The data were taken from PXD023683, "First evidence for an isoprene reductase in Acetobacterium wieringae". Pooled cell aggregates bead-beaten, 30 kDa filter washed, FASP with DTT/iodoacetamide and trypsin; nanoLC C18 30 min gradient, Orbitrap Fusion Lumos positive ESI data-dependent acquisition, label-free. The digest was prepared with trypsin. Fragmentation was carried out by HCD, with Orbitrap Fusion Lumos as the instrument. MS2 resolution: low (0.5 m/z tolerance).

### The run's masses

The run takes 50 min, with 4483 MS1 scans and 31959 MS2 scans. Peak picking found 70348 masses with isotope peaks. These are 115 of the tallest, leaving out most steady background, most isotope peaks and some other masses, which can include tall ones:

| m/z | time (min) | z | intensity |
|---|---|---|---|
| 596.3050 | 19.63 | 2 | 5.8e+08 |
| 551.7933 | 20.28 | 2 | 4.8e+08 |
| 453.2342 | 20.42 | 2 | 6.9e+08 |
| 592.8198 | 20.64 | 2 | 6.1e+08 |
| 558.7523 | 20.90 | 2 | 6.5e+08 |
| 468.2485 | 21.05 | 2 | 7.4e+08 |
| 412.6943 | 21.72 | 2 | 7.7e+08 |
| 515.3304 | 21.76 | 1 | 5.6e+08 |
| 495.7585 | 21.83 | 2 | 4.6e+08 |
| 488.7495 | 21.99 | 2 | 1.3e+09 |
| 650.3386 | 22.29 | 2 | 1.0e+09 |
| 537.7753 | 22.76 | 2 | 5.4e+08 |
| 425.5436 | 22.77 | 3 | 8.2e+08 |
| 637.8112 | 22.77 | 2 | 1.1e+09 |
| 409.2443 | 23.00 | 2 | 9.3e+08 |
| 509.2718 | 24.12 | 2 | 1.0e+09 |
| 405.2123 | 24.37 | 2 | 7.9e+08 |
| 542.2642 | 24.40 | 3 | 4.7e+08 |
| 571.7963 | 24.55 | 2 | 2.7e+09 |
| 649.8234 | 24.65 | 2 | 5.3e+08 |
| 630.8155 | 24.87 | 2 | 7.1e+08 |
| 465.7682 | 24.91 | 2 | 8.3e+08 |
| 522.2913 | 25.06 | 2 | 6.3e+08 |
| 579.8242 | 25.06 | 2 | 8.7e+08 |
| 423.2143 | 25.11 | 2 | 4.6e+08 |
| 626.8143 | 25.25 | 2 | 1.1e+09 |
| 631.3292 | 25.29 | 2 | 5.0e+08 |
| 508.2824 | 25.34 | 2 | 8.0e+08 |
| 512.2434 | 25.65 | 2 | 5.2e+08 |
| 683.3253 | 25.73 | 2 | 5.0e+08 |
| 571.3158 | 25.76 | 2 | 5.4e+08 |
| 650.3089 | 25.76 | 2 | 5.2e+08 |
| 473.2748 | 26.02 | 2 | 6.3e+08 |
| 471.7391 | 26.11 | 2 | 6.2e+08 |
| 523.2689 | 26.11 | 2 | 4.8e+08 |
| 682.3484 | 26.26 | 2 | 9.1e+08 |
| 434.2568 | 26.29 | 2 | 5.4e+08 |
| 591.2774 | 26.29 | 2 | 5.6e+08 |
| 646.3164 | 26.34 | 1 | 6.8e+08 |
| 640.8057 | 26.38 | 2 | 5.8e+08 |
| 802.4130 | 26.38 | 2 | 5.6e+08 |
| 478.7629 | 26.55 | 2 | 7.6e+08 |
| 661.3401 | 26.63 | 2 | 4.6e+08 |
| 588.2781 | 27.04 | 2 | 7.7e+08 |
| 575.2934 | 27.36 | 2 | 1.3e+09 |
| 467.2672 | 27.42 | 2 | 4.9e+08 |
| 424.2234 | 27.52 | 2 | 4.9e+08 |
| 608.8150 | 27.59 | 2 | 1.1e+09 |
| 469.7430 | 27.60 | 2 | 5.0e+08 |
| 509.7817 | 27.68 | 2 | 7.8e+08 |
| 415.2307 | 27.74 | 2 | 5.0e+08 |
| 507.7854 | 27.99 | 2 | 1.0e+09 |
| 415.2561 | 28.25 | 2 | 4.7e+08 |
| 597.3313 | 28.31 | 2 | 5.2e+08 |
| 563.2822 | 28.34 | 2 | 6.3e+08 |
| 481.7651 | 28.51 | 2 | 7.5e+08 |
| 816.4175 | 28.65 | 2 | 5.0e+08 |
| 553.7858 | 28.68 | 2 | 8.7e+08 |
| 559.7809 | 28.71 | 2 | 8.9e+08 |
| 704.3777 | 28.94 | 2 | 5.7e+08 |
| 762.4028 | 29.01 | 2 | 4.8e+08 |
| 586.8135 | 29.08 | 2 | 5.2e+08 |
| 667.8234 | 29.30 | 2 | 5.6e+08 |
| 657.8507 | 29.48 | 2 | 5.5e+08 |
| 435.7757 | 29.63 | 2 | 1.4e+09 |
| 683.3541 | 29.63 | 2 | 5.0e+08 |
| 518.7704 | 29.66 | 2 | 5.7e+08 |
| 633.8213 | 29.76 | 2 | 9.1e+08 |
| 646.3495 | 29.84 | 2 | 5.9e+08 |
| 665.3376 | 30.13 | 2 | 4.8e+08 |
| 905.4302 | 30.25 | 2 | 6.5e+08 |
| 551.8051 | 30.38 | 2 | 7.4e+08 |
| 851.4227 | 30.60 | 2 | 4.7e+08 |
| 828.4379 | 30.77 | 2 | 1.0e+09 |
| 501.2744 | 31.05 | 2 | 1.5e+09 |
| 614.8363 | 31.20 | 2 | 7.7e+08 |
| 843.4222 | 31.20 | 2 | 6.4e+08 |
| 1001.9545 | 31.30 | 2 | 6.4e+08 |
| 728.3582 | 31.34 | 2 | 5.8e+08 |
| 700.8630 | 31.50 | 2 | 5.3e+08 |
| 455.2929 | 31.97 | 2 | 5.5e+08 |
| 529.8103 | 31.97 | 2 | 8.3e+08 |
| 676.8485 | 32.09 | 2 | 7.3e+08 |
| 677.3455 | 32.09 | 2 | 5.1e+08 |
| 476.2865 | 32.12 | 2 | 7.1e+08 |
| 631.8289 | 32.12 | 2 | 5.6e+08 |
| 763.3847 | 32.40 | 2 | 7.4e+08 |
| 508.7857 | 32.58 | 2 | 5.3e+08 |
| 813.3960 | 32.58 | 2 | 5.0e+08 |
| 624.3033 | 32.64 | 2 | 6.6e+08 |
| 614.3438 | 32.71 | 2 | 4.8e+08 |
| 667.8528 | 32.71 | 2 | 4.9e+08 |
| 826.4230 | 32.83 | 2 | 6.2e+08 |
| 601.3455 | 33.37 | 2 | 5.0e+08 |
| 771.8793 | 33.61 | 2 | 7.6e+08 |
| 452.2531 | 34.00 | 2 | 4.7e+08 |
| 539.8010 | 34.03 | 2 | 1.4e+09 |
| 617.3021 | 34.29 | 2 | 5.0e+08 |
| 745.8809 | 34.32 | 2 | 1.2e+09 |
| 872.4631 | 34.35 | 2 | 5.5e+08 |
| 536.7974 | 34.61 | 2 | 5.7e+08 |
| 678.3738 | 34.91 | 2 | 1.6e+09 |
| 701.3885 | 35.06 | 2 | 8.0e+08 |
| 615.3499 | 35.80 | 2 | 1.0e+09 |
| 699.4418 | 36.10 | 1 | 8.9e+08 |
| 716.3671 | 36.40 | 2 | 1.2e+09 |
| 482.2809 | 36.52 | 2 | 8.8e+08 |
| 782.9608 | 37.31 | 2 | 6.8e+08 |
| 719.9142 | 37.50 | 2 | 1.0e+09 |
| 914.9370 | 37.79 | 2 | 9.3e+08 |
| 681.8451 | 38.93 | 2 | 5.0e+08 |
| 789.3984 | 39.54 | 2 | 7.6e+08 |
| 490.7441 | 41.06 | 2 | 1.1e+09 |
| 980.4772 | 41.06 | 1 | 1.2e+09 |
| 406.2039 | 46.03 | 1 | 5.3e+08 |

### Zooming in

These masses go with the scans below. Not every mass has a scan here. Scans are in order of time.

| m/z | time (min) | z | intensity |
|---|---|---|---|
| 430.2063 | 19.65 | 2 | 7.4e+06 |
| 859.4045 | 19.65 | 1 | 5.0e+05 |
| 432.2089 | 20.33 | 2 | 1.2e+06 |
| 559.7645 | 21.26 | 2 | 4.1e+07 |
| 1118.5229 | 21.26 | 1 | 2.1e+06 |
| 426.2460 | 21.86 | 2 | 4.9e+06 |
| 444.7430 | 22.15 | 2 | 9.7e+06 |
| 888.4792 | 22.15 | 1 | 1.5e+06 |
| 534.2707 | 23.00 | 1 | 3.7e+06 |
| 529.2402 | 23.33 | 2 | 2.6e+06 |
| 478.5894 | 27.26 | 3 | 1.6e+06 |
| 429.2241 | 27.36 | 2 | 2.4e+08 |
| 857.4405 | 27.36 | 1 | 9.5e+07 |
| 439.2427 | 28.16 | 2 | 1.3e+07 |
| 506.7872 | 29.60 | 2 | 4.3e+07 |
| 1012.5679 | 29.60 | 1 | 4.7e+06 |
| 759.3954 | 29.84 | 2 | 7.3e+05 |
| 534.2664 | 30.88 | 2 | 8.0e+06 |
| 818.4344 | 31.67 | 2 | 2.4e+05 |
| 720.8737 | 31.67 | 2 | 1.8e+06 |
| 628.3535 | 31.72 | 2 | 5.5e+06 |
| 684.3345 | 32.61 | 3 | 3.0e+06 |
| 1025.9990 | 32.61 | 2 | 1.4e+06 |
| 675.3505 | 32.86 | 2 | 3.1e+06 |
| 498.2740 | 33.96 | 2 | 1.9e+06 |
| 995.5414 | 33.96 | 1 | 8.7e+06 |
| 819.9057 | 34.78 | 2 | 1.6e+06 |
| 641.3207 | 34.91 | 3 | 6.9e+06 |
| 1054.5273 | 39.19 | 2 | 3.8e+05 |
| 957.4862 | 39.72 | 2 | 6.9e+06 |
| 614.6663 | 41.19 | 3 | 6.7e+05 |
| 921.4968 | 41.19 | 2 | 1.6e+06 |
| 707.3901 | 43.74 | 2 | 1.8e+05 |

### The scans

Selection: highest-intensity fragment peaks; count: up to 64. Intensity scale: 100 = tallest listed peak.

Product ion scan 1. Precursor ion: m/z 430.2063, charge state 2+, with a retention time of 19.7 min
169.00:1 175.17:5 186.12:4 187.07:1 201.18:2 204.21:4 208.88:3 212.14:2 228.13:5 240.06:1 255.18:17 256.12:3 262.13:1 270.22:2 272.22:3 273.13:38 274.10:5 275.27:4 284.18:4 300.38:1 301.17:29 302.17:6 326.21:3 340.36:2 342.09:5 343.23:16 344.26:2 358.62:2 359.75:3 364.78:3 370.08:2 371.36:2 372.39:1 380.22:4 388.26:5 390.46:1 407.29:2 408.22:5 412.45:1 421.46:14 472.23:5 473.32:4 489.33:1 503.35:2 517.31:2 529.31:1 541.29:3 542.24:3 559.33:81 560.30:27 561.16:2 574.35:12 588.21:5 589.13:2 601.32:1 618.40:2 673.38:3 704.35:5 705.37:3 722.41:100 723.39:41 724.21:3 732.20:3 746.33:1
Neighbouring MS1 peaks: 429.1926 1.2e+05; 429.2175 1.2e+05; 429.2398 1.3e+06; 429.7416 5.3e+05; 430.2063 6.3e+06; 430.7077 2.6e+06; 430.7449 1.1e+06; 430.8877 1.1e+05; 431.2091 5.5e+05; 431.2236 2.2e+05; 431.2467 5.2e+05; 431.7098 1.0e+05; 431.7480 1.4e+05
Best match: HYSEAPR
Reliability: confident
Also possible: none in contention
Fragment matches:
  722.41 y6
  559.33 y5
  723.39 y6 isotope
  273.13 a2
  301.17 b2
  560.30 y5 isotope
  255.18 y2-NH3
  343.23 y3
  421.46 parent-H2O²⁺
  704.35 y6-H2O
  472.23 y4
  388.26 b3
  588.21 b5
  175.17 y1
  541.29 y5-H2O
  272.22 y2
  326.21 y3-NH3
  589.13 b5 isotope

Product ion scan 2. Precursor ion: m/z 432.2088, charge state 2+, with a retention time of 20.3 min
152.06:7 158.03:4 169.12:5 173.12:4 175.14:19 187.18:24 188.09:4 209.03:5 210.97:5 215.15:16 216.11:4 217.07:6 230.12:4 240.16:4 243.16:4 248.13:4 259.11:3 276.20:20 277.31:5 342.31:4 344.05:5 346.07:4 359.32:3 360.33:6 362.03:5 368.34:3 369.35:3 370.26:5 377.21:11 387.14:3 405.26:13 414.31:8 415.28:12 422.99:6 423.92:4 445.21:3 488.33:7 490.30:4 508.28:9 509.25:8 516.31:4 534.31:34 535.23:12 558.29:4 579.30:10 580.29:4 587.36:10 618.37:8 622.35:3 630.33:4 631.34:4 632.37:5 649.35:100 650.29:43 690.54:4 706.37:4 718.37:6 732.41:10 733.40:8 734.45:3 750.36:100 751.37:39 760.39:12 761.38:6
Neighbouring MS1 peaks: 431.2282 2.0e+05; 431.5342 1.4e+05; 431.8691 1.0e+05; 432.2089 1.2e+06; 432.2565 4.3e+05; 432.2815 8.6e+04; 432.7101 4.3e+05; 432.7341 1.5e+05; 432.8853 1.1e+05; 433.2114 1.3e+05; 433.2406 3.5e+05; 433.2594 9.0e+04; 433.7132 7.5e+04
Best match: LTDEETR
Reliability: confident
Also possible: none in contention
Fragment matches:
  649.35 y5
  750.36 y6
  650.29 y5 isotope
  751.37 y6 isotope
  534.31 y4
  187.18 a2
  276.20 y2
  175.14 y1
  215.15 b2
  405.26 y3
  535.23 y4 isotope
  732.41 y6-H2O
  516.31 y4-H2O
  631.34 y5-H2O

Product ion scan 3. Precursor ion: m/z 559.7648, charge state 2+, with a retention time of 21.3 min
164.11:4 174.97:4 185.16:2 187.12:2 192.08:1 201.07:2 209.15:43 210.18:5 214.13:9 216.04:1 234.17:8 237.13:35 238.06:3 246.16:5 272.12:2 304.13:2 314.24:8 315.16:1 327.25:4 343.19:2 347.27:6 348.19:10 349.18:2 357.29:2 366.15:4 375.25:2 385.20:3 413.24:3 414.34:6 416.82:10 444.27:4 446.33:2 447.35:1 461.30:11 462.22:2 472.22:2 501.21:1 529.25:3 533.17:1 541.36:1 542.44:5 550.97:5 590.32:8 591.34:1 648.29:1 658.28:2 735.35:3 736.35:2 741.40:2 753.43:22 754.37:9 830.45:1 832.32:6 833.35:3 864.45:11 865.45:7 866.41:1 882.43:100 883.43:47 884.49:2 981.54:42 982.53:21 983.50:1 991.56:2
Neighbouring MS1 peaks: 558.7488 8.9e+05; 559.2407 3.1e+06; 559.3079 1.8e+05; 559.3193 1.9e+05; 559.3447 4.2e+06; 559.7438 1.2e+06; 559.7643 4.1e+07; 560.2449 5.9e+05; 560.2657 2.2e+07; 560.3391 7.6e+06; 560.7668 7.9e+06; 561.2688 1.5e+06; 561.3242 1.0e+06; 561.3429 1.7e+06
Best match: HVSDFSAAER
Reliability: probable
Also possible: none in contention
Fragment matches:
  882.43 y8
  883.43 y8 isotope
  209.15 a2
  981.54 y9
  237.13 b2
  982.53 y9 isotope
  864.45 y8-H2O
  550.97 parent-H2O²⁺
  174.97 y1
  446.33 y4
  357.29 y3-H2O

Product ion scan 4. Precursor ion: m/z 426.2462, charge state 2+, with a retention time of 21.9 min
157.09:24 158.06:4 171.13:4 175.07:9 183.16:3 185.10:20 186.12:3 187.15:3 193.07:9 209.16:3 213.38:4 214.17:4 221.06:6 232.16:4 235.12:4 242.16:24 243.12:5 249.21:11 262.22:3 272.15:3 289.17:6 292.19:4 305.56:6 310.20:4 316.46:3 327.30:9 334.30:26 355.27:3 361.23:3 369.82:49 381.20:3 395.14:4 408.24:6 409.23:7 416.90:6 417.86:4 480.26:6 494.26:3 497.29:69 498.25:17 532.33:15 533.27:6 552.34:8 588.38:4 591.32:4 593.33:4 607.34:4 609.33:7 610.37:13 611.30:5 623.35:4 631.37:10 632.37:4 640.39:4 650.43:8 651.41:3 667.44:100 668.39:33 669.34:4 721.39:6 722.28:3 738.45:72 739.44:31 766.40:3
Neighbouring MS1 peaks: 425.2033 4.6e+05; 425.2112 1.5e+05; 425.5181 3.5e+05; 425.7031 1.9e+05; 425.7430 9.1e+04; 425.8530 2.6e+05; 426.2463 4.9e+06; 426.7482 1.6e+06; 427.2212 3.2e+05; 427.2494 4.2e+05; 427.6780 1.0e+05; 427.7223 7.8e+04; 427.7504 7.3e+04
Best match: IAGIAHNR
Reliability: confident
Also possible: none in contention
Fragment matches:
  667.44 y6
  738.45 y7
  497.29 y4
  369.82 y7²⁺
  668.39 y6 isotope
  739.44 y7 isotope
  334.30 y6²⁺
  157.09 y1-H2O or a2
  242.16 b3
  185.10 b2
  498.25 y4 isotope
  610.37 y5
  249.21 y4²⁺
  175.07 y1
  327.30 a4
  650.43 y6-NH3
  289.17 y2
  480.26 y4-NH3
  721.39 y7-NH3
  611.30 y5 isotope
  593.33 y5-NH3
  272.15 y2-NH3
  355.27 b4
  722.28 y7-NH3 isotope
  651.41 y6-NH3 isotope

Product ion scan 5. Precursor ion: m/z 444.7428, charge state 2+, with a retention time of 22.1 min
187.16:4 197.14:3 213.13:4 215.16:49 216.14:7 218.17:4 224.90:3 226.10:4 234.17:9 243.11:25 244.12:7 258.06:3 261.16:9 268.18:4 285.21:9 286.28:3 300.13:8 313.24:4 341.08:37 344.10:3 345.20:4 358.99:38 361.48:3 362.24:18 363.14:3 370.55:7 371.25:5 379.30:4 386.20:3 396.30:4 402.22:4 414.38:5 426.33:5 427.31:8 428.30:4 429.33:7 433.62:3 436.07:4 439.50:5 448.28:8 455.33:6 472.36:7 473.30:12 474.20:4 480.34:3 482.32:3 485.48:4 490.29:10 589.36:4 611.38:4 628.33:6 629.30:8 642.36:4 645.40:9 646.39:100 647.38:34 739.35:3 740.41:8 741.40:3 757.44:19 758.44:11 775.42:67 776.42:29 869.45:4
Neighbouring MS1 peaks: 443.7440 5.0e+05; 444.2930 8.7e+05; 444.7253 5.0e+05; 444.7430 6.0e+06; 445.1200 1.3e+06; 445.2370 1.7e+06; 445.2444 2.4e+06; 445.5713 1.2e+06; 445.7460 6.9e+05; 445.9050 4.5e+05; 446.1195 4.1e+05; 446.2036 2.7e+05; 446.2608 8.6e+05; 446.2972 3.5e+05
Best match: IEGVQTNK
Reliability: confident
Also possible: none in contention
Fragment matches:
  646.39 y6
  775.42 y7
  215.16 a2
  647.38 y6 isotope
  776.42 y7 isotope
  243.11 b2
  757.44 y7-H2O
  362.24 y3
  473.30 y4-NH3
  758.44 y7-H2O isotope
  490.29 y4
  261.16 y2
  300.13 b3
  629.30 y6-NH3
  472.36 y4-H2O
  371.25 a4
  345.20 y3-NH3
  611.38 b6-NH3
  589.36 y5
  474.20 y4-NH3 isotope
  363.14 y3 isotope

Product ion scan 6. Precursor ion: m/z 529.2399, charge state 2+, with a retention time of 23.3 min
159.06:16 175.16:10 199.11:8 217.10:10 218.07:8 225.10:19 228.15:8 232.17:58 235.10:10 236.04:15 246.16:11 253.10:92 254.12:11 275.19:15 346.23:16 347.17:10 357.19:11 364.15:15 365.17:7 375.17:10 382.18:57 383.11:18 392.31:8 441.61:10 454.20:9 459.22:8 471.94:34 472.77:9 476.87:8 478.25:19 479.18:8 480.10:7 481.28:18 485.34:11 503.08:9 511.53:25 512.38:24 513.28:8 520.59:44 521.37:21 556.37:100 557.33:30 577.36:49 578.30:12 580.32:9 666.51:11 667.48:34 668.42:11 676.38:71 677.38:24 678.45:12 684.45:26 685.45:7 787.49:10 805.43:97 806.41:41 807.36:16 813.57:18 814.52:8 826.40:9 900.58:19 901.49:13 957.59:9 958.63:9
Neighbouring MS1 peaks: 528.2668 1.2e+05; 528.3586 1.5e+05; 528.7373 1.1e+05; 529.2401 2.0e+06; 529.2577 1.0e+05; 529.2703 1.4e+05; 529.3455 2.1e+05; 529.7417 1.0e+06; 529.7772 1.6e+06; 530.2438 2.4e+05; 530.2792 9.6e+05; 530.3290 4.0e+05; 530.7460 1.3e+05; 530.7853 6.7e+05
Best match: DHEVVMDGR
Reliability: confident
Also possible: none in contention
Fragment matches:
  805.43 y7
  253.10 b2
  676.38 y6
  232.17 y2
  382.18 b3
  577.36 y5
  520.59 parent-H2O²⁺
  806.41 y7 isotope
  471.94 y8²⁺
  677.38 y6 isotope
  225.10 a2
  478.25 y4
  383.11 b3 isotope
  481.28 b4
  364.15 b3-H2O
  578.30 y5 isotope
  235.10 b2-H2O
  347.17 y3
  175.16 y1
  580.32 b5
  826.40 b7
  479.18 y4 isotope

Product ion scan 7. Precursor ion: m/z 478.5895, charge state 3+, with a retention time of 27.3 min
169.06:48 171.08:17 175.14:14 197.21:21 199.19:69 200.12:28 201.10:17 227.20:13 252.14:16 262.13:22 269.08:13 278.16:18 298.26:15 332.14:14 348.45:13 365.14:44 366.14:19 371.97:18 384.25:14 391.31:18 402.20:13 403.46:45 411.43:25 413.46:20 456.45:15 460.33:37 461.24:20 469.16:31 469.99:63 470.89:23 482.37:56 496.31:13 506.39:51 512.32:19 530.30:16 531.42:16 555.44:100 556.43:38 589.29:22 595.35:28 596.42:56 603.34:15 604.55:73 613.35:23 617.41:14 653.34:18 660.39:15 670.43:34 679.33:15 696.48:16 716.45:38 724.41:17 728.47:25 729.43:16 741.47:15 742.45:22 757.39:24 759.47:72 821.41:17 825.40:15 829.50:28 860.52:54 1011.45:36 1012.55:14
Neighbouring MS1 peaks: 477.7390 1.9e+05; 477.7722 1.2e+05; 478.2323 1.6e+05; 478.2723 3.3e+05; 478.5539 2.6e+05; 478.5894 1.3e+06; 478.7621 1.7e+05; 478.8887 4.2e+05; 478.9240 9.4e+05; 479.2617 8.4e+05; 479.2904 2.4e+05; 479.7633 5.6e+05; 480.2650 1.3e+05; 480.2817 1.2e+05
Best match: IIPVADAHHDFAK
Reliability: confident
Also possible: none in contention
Fragment matches:
  604.55 y11²⁺
  199.19 a2
  506.39 y9²⁺
  403.46 y11³⁺
  365.14 y3
  1011.45 y9
  413.46 y7²⁺
  825.40 y7
  617.41 y5
  1012.55 y9 isotope
  227.20 b2

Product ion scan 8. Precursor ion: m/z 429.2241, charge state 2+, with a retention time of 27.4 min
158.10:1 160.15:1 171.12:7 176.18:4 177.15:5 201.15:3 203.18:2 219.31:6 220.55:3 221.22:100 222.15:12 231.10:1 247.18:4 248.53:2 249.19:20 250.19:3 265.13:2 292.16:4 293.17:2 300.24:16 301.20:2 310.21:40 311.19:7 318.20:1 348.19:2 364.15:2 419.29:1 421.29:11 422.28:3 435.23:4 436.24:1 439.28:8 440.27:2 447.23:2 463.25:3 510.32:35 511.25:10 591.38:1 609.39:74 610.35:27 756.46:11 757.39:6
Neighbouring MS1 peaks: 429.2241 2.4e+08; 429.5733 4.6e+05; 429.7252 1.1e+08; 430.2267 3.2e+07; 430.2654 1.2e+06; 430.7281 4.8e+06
Best match: TFVAEYK
Reliability: confident
Also possible: none in contention
Fragment matches:
  221.22 a2
  609.39 y5
  310.21 y2
  510.32 y4
  610.35 y5 isotope
  249.19 b2
  421.29 y3-H2O
  756.46 y6
  511.25 y4 isotope
  439.28 y3
  757.39 y6 isotope
  292.16 y2-H2O
  440.27 y3 isotope
  591.38 y5-H2O
  419.29 b4

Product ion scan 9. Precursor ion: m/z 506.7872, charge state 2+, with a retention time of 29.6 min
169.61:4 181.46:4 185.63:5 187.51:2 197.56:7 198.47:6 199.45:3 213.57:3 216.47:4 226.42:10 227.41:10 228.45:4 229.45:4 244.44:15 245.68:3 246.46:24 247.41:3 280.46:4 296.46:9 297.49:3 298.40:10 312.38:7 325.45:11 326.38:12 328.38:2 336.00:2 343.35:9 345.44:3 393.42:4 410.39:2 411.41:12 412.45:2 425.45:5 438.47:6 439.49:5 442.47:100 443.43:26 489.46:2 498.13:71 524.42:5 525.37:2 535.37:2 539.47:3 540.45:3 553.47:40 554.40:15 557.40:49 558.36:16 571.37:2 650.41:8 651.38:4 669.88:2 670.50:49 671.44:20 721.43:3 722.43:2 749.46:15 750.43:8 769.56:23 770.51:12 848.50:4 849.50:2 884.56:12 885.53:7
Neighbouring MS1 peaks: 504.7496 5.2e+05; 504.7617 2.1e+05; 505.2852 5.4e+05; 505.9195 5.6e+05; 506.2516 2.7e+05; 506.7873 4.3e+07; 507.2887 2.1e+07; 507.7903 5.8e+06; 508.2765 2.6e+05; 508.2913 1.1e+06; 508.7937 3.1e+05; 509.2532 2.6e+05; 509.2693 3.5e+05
Best match: QDVIDPVVK
Reliability: confident
Also possible: none in contention
Fragment matches:
  442.47 y4
  498.13 parent-H2O²⁺
  557.40 y5
  670.50 y6
  553.47 b5-H2O
  443.43 y4 isotope
  246.46 y2
  769.56 y7
  671.44 y6 isotope
  558.36 y5 isotope
  749.46 b7-H2O
  244.44 b2
  884.56 y8
  326.38 b3-NH3
  770.51 y7 isotope
  325.45 b3-H2O
  343.35 b3
  650.41 b6-H2O
  885.53 y8 isotope
  438.47 b4-H2O
  425.45 y4-NH3
  848.50 b8-H2O
  345.44 y3
  539.47 y5-H2O
  328.38 y3-NH3
  336.00 y6²⁺
  571.37 b5

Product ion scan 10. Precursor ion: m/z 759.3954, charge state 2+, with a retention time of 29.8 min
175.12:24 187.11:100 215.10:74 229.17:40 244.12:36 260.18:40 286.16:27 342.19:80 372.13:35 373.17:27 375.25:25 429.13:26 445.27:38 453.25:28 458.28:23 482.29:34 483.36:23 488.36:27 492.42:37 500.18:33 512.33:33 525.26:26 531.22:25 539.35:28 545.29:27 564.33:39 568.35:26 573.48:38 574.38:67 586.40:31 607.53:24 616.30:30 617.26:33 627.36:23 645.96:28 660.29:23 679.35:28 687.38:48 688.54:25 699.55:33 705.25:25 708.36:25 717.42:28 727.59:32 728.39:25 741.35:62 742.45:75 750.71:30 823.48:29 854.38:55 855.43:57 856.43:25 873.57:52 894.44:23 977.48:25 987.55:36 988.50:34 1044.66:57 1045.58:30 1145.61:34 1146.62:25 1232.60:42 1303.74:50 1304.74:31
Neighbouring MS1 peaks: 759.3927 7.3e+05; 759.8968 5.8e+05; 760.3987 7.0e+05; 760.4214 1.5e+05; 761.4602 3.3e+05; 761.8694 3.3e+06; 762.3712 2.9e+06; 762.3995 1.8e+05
Best match: TIASTGNN[Deamidated]AAQLDIK
Reliability: possible
Also possible: TIASTGN[Deamidated]NAAQLDIK (unlikely); TIASTGNNAAQ[Deamidated]LDIK (unlikely)
Too few site-determining ions to place the modification firmly.
Fragment matches for the leading candidate:
  187.11 a2
  215.10 b2
  1044.66 y10
  873.57 y8
  1303.74 y13
  687.38 y6
  1232.60 y12
  260.18 y2
  573.48 y11²⁺
  987.55 y9
  1145.61 y11
  1304.74 y13 isotope
  616.30 y5
  1045.58 y10 isotope
  750.71 parent-H2O²⁺
  286.16 b3
  488.36 y4
  1146.62 y11 isotope
  531.22 b6
  375.25 y3
  688.54 y6 isotope
  627.36 b7-H2O

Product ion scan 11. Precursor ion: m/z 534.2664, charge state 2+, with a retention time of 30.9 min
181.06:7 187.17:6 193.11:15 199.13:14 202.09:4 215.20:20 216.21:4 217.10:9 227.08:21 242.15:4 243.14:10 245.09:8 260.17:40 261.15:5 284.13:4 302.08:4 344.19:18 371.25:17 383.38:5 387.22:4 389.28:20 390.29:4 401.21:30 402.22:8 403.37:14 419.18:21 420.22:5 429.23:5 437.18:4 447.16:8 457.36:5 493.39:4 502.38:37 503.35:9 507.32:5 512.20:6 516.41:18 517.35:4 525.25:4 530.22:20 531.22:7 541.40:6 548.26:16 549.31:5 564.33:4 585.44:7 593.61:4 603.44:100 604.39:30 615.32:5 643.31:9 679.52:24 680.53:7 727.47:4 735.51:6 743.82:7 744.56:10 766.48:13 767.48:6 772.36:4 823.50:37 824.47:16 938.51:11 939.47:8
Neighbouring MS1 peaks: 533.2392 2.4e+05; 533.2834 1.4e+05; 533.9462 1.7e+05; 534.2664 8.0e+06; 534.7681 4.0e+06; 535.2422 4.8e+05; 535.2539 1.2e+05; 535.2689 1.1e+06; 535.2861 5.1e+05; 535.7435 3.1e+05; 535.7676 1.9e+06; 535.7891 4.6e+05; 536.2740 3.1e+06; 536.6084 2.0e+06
Best match: EDGYTLEIK
Reliability: confident
Also possible: none in contention
Fragment matches:
  603.44 y5
  260.17 y2
  823.50 y7
  502.38 y4
  604.39 y5 isotope
  227.08 b2-H2O
  389.28 y3
  371.25 y3-H2O
  824.47 y7 isotope
  548.26 b5-H2O
  403.37 y7-H2O²⁺
  766.48 y6
  938.51 y8
  217.10 a2
  503.35 y4 isotope
  447.16 b4-H2O
  245.09 b2
  939.47 y8 isotope
  585.44 y5-H2O
  767.48 y6 isotope
  549.31 b5-H2O isotope
  302.08 b3
  390.29 y3 isotope
  284.13 b3-H2O
  242.15 y2-H2O
  437.18 a4

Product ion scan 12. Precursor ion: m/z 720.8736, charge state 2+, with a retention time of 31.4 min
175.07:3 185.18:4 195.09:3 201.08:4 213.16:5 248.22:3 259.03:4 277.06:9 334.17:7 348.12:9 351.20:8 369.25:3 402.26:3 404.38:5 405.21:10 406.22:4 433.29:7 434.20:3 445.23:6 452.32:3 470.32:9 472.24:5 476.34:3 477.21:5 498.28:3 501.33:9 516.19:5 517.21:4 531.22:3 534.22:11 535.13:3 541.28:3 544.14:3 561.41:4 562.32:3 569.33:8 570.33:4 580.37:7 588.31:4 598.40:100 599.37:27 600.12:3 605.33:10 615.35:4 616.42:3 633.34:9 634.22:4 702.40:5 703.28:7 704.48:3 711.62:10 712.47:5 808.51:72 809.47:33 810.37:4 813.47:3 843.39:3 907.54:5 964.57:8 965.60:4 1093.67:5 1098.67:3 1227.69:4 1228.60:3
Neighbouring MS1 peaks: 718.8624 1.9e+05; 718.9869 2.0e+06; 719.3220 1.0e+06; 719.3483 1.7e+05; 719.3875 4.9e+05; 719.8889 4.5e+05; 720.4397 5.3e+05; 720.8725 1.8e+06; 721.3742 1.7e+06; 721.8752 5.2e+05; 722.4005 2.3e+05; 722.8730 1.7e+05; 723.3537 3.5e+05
Best match: AEM[Oxidation]EGVPLPPGVTK
Reliability: confident
Also possible: none in contention
Fragment matches:
  598.40 y6
  808.51 y8
  809.47 y8 isotope
  599.37 y6 isotope
  534.22 b5
  405.21 y8²⁺
  605.33 a6
  348.12 b3
  633.34 b6
  501.33 y5
  964.57 y10
  580.37 y6-H2O
  1093.67 y11
  477.21 b4
  516.19 b5-H2O
  907.54 y9
  404.38 y4
  201.08 b2
  965.60 y10 isotope
  615.35 b6-H2O
  634.22 b6 isotope
  535.13 b5 isotope
  248.22 y2
  843.39 b8

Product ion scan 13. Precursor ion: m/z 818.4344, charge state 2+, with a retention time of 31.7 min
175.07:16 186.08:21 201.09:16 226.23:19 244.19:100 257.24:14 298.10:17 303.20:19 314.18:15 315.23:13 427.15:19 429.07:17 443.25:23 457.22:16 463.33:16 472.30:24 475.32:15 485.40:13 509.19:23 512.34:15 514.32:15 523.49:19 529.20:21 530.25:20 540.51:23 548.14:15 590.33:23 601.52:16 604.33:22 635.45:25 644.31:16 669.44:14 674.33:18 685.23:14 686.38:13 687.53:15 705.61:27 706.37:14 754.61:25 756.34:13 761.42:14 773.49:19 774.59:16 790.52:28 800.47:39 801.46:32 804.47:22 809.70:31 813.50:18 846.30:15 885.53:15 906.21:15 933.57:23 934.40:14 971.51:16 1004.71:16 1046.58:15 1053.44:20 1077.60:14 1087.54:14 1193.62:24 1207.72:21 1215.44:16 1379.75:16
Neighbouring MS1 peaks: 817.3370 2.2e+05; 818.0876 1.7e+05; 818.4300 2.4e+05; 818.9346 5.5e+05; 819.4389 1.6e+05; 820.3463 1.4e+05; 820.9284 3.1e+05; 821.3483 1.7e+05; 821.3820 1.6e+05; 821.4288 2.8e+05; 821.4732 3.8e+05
Best match: AGKGEFIEVTEQSLK
Reliability: confident
Also possible: none in contention
Fragment matches:
  809.70 parent-H2O²⁺
  754.61 y13²⁺
  1193.62 y10
  443.25 b5
  933.57 y8
  590.33 b6
  604.33 y5
  804.47 y7
  1379.75 y12
  314.18 b4
  475.32 y4
  1046.58 y9
  257.24 b3
  934.40 y8 isotope

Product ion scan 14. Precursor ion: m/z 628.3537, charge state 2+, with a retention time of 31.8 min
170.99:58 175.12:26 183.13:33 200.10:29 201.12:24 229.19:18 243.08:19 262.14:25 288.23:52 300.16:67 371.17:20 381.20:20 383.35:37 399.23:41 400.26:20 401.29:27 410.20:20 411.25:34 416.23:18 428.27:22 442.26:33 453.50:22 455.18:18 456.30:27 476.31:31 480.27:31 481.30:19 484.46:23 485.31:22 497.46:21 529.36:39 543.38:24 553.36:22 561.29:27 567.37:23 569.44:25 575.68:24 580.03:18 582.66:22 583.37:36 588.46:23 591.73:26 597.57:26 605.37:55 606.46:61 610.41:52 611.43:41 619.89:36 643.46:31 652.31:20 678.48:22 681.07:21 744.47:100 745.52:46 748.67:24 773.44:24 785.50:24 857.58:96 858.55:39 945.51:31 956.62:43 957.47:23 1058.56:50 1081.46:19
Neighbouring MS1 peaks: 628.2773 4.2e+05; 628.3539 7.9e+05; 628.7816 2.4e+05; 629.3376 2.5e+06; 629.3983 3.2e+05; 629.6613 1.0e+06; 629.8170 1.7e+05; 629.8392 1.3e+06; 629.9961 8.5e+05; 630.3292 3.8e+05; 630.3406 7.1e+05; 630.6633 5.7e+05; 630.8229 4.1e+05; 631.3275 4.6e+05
Best match: GIEVLTNSPAVR
Reliability: confident
Also possible: none in contention
Fragment matches:
  744.47 y7
  857.58 y8
  300.16 b3
  745.52 y7 isotope
  956.62 y9
  399.23 b4
  858.55 y8 isotope
  529.36 y5
  442.26 y4
  643.46 y6
  175.12 y1
  543.38 y10²⁺
  484.46 a5
  957.47 y9 isotope
  381.20 b4-H2O

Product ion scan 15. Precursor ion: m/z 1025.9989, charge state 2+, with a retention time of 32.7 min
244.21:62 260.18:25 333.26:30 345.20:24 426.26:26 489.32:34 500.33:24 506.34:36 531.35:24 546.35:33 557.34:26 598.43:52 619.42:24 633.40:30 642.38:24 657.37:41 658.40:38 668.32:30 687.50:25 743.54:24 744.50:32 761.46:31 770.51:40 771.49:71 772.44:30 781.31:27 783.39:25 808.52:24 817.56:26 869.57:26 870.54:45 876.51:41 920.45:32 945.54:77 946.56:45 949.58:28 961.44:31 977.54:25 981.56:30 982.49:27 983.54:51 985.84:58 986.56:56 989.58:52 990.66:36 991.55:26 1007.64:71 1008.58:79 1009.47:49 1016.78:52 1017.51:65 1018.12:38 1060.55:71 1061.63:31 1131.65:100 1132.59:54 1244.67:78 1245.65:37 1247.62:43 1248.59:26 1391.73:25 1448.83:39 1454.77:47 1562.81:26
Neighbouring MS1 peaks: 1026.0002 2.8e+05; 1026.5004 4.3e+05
Best match: MKNDNGFIAALDQSGGSTPK
Reliability: confident
Also possible: none in contention
Fragment matches:
  1131.65 y12
  1244.67 y13
  1060.55 y11
  244.21 y2
  1132.59 y12 isotope
  1016.78 parent-H2O²⁺
  989.58 y10
  876.51 y9
  1448.83 y15
  1245.65 y13 isotope
  990.66 y10 isotope
  489.32 y5 or b4
  546.35 y6
  920.45 b8
  1061.63 y11 isotope
  761.46 y8
  633.40 y7
  557.34 y12-H2O²⁺
  1562.81 y16 or b15
  991.55 b9
  260.18 b2
  1391.73 y14
  687.50 y14-H2O²⁺
  345.20 y3
  743.54 y8-H2O
  642.38 b6-H2O

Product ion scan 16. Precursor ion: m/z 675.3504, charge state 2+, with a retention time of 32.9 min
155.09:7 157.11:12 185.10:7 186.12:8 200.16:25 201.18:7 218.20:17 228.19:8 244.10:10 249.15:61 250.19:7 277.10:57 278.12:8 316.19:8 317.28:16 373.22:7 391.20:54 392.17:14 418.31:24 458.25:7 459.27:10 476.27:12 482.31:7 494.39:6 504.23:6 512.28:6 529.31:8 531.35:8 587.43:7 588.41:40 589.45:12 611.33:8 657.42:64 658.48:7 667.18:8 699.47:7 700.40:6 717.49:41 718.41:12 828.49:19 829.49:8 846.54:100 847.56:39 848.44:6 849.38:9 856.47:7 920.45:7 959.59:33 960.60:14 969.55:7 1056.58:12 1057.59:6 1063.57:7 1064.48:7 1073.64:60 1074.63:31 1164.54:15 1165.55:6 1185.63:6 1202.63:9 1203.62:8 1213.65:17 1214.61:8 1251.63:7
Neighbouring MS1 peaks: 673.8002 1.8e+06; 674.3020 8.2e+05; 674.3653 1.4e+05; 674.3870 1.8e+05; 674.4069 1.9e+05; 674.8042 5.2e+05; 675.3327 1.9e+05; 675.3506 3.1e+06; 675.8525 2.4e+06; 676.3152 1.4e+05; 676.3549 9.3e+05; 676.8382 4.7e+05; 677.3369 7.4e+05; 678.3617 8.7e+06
Best match: FENIEEGLTVAK
Reliability: confident
Also possible: none in contention
Fragment matches:
  846.54 y8
  249.15 a2
  1073.64 y10
  277.10 b2
  391.20 b3
  717.49 y7
  588.41 y6
  847.56 y8 isotope
  959.59 y9
  1074.63 y10 isotope
  200.16 y2-H2O
  418.31 y4
  828.49 y8-H2O
  218.20 y2
  317.28 y3
  960.60 y9 isotope
  392.17 b3 isotope
  1056.58 y10-NH3
  589.45 y6 isotope
  476.27 a4
  718.41 y7 isotope
  1202.63 y11
  531.35 y5
  1203.62 b11
  699.47 y7-H2O
  373.22 b3-H2O
  504.23 b4
  1057.59 y10-NH3 isotope

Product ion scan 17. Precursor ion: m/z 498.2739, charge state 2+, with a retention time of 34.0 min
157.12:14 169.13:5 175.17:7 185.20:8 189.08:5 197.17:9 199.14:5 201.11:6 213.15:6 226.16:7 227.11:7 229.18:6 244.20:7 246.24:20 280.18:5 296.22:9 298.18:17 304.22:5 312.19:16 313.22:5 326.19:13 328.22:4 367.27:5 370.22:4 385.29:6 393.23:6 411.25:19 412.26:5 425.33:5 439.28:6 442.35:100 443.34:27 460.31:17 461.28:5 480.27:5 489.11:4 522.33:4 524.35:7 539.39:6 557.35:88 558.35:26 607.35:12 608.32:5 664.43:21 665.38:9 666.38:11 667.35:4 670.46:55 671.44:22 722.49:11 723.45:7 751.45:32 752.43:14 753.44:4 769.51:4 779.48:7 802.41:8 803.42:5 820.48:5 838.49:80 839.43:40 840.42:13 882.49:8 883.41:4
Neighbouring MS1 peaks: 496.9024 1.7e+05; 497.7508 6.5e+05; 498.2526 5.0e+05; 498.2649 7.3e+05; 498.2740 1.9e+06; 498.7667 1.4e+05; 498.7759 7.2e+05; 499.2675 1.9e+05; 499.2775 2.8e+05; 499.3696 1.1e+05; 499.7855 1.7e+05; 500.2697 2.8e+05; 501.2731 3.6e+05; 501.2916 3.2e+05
Against scan 9, the neutral mass is about 17.03 Da lighter. Recurring here: scan 9's y2, y4, y5, y6 and y7. Shifted by that mass: scan 9's b2 to 227.11, b3 to 326.19.
Best match: [Gln->pyro-Glu]-QDVIDPVVK
Reliability: confident
Also possible: none in contention
Fragment matches:
  442.35 y4
  557.35 y5
  670.46 y6
  443.34 y4 isotope
  558.35 y5 isotope
  671.44 y6 isotope
  246.24 y2
  411.25 a4
  298.18 a3
  326.19 b3
  227.11 b2
  229.18 y2-NH3
  539.39 y5-H2O
  385.29 y7²⁺
  439.28 b4
  425.33 y4-NH3
  199.14 a2
  769.51 y7
  328.22 y3-NH3

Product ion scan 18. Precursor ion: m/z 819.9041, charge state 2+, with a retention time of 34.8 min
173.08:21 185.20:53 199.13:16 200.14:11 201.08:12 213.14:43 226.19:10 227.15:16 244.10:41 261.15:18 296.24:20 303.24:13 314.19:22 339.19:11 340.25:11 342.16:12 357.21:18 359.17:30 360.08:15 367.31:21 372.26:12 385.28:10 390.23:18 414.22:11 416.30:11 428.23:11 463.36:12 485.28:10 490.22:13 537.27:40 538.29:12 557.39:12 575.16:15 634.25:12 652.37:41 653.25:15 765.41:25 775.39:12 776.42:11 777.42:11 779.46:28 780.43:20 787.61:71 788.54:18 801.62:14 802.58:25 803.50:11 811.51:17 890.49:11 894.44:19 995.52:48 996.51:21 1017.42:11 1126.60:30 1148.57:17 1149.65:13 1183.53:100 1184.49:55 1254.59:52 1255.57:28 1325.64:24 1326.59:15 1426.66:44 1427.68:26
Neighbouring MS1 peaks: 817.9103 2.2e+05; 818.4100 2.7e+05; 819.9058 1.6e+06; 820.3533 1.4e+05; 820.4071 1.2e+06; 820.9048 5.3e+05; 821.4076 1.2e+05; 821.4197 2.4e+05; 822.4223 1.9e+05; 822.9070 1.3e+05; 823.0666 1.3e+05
Best match: LVTAAGMTEIDFENK
Reliability: confident
Also possible: none in contention
Fragment matches:
  1183.53 y10
  1184.49 y10 isotope
  185.20 a2
  1254.59 y11
  995.52 y8
  1426.66 y13
  213.14 b2
  244.10 y2-NH3
  652.37 y5
  537.27 y4
  1126.60 y9
  1255.57 y11 isotope
  1427.68 y13 isotope
  765.41 y6
  1325.64 y12
  314.19 b3
  996.51 y8 isotope
  367.31 b4-H2O
  296.24 b3-H2O
  894.44 y7
  390.23 y3
  261.15 y2
  357.21 a4
  653.25 y5 isotope
  1326.59 y12 isotope
  538.29 y4 isotope
  372.26 y3-H2O
  428.23 a5
  485.28 a6
  385.28 b4

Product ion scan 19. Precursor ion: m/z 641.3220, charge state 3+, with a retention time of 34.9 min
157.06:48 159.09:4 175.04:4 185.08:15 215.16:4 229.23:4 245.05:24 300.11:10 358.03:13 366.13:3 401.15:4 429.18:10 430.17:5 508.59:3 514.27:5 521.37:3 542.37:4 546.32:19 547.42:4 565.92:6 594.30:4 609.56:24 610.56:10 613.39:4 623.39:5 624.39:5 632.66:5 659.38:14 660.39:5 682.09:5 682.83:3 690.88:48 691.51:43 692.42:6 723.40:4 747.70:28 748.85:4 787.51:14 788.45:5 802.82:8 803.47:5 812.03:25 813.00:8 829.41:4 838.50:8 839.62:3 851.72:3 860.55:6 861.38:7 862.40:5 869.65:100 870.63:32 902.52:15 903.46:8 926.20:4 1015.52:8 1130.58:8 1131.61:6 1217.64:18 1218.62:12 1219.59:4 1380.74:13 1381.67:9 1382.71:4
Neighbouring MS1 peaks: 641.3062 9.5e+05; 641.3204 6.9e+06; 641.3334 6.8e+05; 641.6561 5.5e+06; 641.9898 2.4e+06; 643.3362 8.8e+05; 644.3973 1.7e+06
Best match: AIDEIYSDLDKINQER
Reliability: confident
Also possible: none in contention
Fragment matches:
  869.65 y14²⁺
  690.88 y11²⁺
  157.06 a2 or y1-H2O
  747.70 y12²⁺
  812.03 y13²⁺
  609.56 y10²⁺
  546.32 y4
  1217.64 y10
  902.52 y7
  185.08 b2
  659.38 y5
  787.51 y6
  1380.74 y11
  1218.62 y10 isotope
  429.18 b4
  300.11 b3
  1381.67 y11 isotope
  903.46 y7 isotope
  1015.52 y8
  1130.58 y9
  860.55 y14-H2O²⁺
  1131.61 y9 isotope
  565.92 y9²⁺
  660.39 y5 isotope
  788.45 y6 isotope
  623.39 b11-H2O²⁺
  514.27 a5
  542.37 b5
  175.04 y1
  547.42 y4 isotope
  926.20 y15²⁺
  508.59 y8²⁺

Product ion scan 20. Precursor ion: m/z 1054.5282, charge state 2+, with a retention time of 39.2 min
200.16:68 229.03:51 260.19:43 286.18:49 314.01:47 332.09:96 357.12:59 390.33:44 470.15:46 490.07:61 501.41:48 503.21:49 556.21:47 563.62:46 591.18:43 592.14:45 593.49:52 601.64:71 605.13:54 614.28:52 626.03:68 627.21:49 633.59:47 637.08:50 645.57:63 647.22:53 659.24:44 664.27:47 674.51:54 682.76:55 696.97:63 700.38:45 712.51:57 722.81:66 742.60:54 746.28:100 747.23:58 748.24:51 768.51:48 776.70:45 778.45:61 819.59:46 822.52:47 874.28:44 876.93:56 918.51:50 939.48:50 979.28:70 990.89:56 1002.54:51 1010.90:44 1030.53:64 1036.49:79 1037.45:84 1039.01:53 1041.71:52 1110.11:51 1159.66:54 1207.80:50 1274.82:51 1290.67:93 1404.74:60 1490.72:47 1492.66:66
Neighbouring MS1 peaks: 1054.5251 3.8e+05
Best match: no peptide assigned

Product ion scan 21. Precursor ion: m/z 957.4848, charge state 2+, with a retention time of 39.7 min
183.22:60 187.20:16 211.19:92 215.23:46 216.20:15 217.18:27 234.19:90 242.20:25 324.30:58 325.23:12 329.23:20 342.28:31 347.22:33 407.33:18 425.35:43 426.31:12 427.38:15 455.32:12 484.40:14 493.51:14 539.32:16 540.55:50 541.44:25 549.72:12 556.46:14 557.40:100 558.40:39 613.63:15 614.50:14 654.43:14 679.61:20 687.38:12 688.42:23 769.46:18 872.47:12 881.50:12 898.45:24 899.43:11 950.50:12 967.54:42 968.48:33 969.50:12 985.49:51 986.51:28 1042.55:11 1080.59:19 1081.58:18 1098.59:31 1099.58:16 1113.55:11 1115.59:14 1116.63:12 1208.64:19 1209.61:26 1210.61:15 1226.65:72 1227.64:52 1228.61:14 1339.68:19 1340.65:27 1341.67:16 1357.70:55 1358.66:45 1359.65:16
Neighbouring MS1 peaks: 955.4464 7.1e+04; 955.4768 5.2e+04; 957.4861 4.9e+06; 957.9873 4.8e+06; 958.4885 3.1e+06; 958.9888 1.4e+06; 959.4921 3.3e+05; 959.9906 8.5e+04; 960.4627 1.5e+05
Best match: LAGLGQNDESLQMPIITN
Reliability: confident
Also possible: none in contention
Fragment matches:
  557.40 y5
  234.19 y2
  1226.65 b12
  1357.70 b13
  1227.64 b12 isotope
  985.49 b10
  540.55 b6
  1358.66 b13 isotope
  967.54 b10-H2O
  558.40 y5 isotope
  347.22 y3
  1098.59 b11
  986.51 b10 isotope
  1340.65 b13-NH3
  217.18 y2-NH3
  1209.61 b12-NH3
  242.20 b3
  898.45 b9
  688.42 y6
  329.23 y3-H2O
  1080.59 b11-H2O
  1208.64 b12-H2O
  1339.68 b13-H2O
  769.46 b8
  1099.58 b11 isotope
  539.32 y5-H2O
  1341.67 b13-NH3 isotope
  1210.61 b12-NH3 isotope
  654.43 b7
  881.50 b9-NH3
  899.43 b9 isotope

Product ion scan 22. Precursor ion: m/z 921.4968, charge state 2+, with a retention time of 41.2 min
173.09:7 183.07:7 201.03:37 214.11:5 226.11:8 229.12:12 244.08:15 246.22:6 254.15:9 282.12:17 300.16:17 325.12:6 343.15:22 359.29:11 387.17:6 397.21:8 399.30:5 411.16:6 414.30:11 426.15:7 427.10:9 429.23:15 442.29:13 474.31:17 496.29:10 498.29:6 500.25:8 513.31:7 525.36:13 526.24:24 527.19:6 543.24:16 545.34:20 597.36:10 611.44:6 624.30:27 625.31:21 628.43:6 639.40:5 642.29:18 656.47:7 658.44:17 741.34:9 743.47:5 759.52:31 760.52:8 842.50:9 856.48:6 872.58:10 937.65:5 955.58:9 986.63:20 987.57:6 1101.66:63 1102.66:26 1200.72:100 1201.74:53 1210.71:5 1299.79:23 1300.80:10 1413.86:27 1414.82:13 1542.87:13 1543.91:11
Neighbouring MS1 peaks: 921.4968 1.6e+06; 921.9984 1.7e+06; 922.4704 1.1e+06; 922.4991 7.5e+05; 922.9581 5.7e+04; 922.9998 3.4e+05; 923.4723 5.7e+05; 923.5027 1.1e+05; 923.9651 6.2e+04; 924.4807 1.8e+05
Best match: EAVENVVDNITLADLVK
Reliability: confident
Also possible: none in contention
Fragment matches:
  1200.72 y11
  1101.66 y10
  1201.74 y11 isotope
  201.03 b2
  759.52 y7
  624.30 b6-H2O
  1413.86 y13
  1102.66 y10 isotope
  526.24 b5-NH3
  1299.79 y12
  986.63 y9
  545.34 y5
  642.29 b6
  474.31 y4
  282.12 b3-H2O
  658.44 y6
  300.16 b3
  543.24 b5
  429.23 b4
  1414.82 y13 isotope
  1542.87 y14
  525.36 b5-H2O
  229.12 y2-NH3
  359.29 y3
  1543.91 y14 isotope
  1300.80 y12 isotope
  872.58 y8
  741.34 b7
  760.52 y7 isotope
  173.09 a2
  183.07 b2-H2O
  527.19 b5-NH3 isotope
  856.48 b8
  246.22 y2
  411.16 b4-H2O
  987.57 y9 isotope

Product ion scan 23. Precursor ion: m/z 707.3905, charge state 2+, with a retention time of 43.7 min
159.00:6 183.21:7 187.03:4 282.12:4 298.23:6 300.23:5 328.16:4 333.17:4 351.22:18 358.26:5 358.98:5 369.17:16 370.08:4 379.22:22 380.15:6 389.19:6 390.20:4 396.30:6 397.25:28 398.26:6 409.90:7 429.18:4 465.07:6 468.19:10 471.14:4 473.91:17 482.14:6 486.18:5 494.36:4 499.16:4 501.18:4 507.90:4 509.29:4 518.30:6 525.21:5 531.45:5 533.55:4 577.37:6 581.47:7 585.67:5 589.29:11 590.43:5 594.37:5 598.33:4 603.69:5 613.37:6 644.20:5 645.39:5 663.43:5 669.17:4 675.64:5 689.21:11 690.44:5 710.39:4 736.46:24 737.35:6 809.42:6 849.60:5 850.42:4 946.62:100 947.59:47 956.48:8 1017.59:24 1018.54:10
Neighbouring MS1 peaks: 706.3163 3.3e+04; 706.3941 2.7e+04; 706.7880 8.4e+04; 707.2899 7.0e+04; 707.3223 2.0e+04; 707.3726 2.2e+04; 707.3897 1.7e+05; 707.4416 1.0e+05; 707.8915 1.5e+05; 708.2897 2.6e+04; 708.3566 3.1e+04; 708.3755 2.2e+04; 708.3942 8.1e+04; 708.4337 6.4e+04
Best match: [Gln->pyro-Glu]-QVSVAPLFAETIR
Reliability: confident
Also possible: none in contention
Fragment matches:
  946.62 y8
  947.59 y8 isotope
  397.25 b4
  736.46 y6
  1017.59 y9
  379.22 b4-H2O
  473.91 y8²⁺
  369.17 a4 or y6²⁺
  589.29 y5
  468.19 b5
  1018.54 y9 isotope
  183.21 a2
  389.19 y3
  518.30 y4
  737.35 y6 isotope
  398.26 b4 isotope
  298.23 b3
  849.60 y7
  590.43 y5 isotope

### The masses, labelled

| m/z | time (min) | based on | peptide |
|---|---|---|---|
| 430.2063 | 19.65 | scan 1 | HYSEAPR |
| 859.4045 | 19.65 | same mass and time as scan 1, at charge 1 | HYSEAPR |
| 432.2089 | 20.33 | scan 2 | LTDEETR |
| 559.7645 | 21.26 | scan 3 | HVSDFSAAER |
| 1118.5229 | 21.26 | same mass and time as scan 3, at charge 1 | HVSDFSAAER |
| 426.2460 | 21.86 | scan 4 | IAGIAHNR |
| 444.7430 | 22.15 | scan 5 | IEGVQTNK |
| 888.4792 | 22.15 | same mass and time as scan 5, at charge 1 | IEGVQTNK |
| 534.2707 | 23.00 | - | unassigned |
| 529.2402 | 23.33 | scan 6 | DHEVVMDGR |
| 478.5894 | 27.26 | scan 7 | IIPVADAHHDFAK |
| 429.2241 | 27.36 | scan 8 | TFVAEYK |
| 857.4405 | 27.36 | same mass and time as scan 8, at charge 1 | TFVAEYK |
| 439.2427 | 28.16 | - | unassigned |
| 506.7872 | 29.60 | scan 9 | QDVIDPVVK |
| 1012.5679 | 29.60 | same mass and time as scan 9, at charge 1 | QDVIDPVVK |
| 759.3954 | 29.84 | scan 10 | TIASTGNN[Deamidated]AAQLDIK (site uncertain) |
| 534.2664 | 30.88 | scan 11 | EDGYTLEIK |
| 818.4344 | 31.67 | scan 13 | AGKGEFIEVTEQSLK |
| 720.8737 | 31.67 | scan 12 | AEM[Oxidation]EGVPLPPGVTK |
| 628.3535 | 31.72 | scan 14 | GIEVLTNSPAVR |
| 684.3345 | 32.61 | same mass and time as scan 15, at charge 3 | MKNDNGFIAALDQSGGSTPK |
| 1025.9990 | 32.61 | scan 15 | MKNDNGFIAALDQSGGSTPK |
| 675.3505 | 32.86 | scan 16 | FENIEEGLTVAK |
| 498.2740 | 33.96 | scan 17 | [Gln->pyro-Glu]-QDVIDPVVK |
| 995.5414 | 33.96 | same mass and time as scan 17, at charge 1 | [Gln->pyro-Glu]-QDVIDPVVK |
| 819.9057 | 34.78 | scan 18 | LVTAAGMTEIDFENK |
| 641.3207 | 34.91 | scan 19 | AIDEIYSDLDKINQER |
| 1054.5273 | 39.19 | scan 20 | unassigned |
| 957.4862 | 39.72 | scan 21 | LAGLGQNDESLQMPIITN |
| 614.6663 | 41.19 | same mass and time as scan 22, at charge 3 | EAVENVVDNITLADLVK |
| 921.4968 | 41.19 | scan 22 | EAVENVVDNITLADLVK |
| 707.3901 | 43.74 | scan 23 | [Gln->pyro-Glu]-QVSVAPLFAETIR |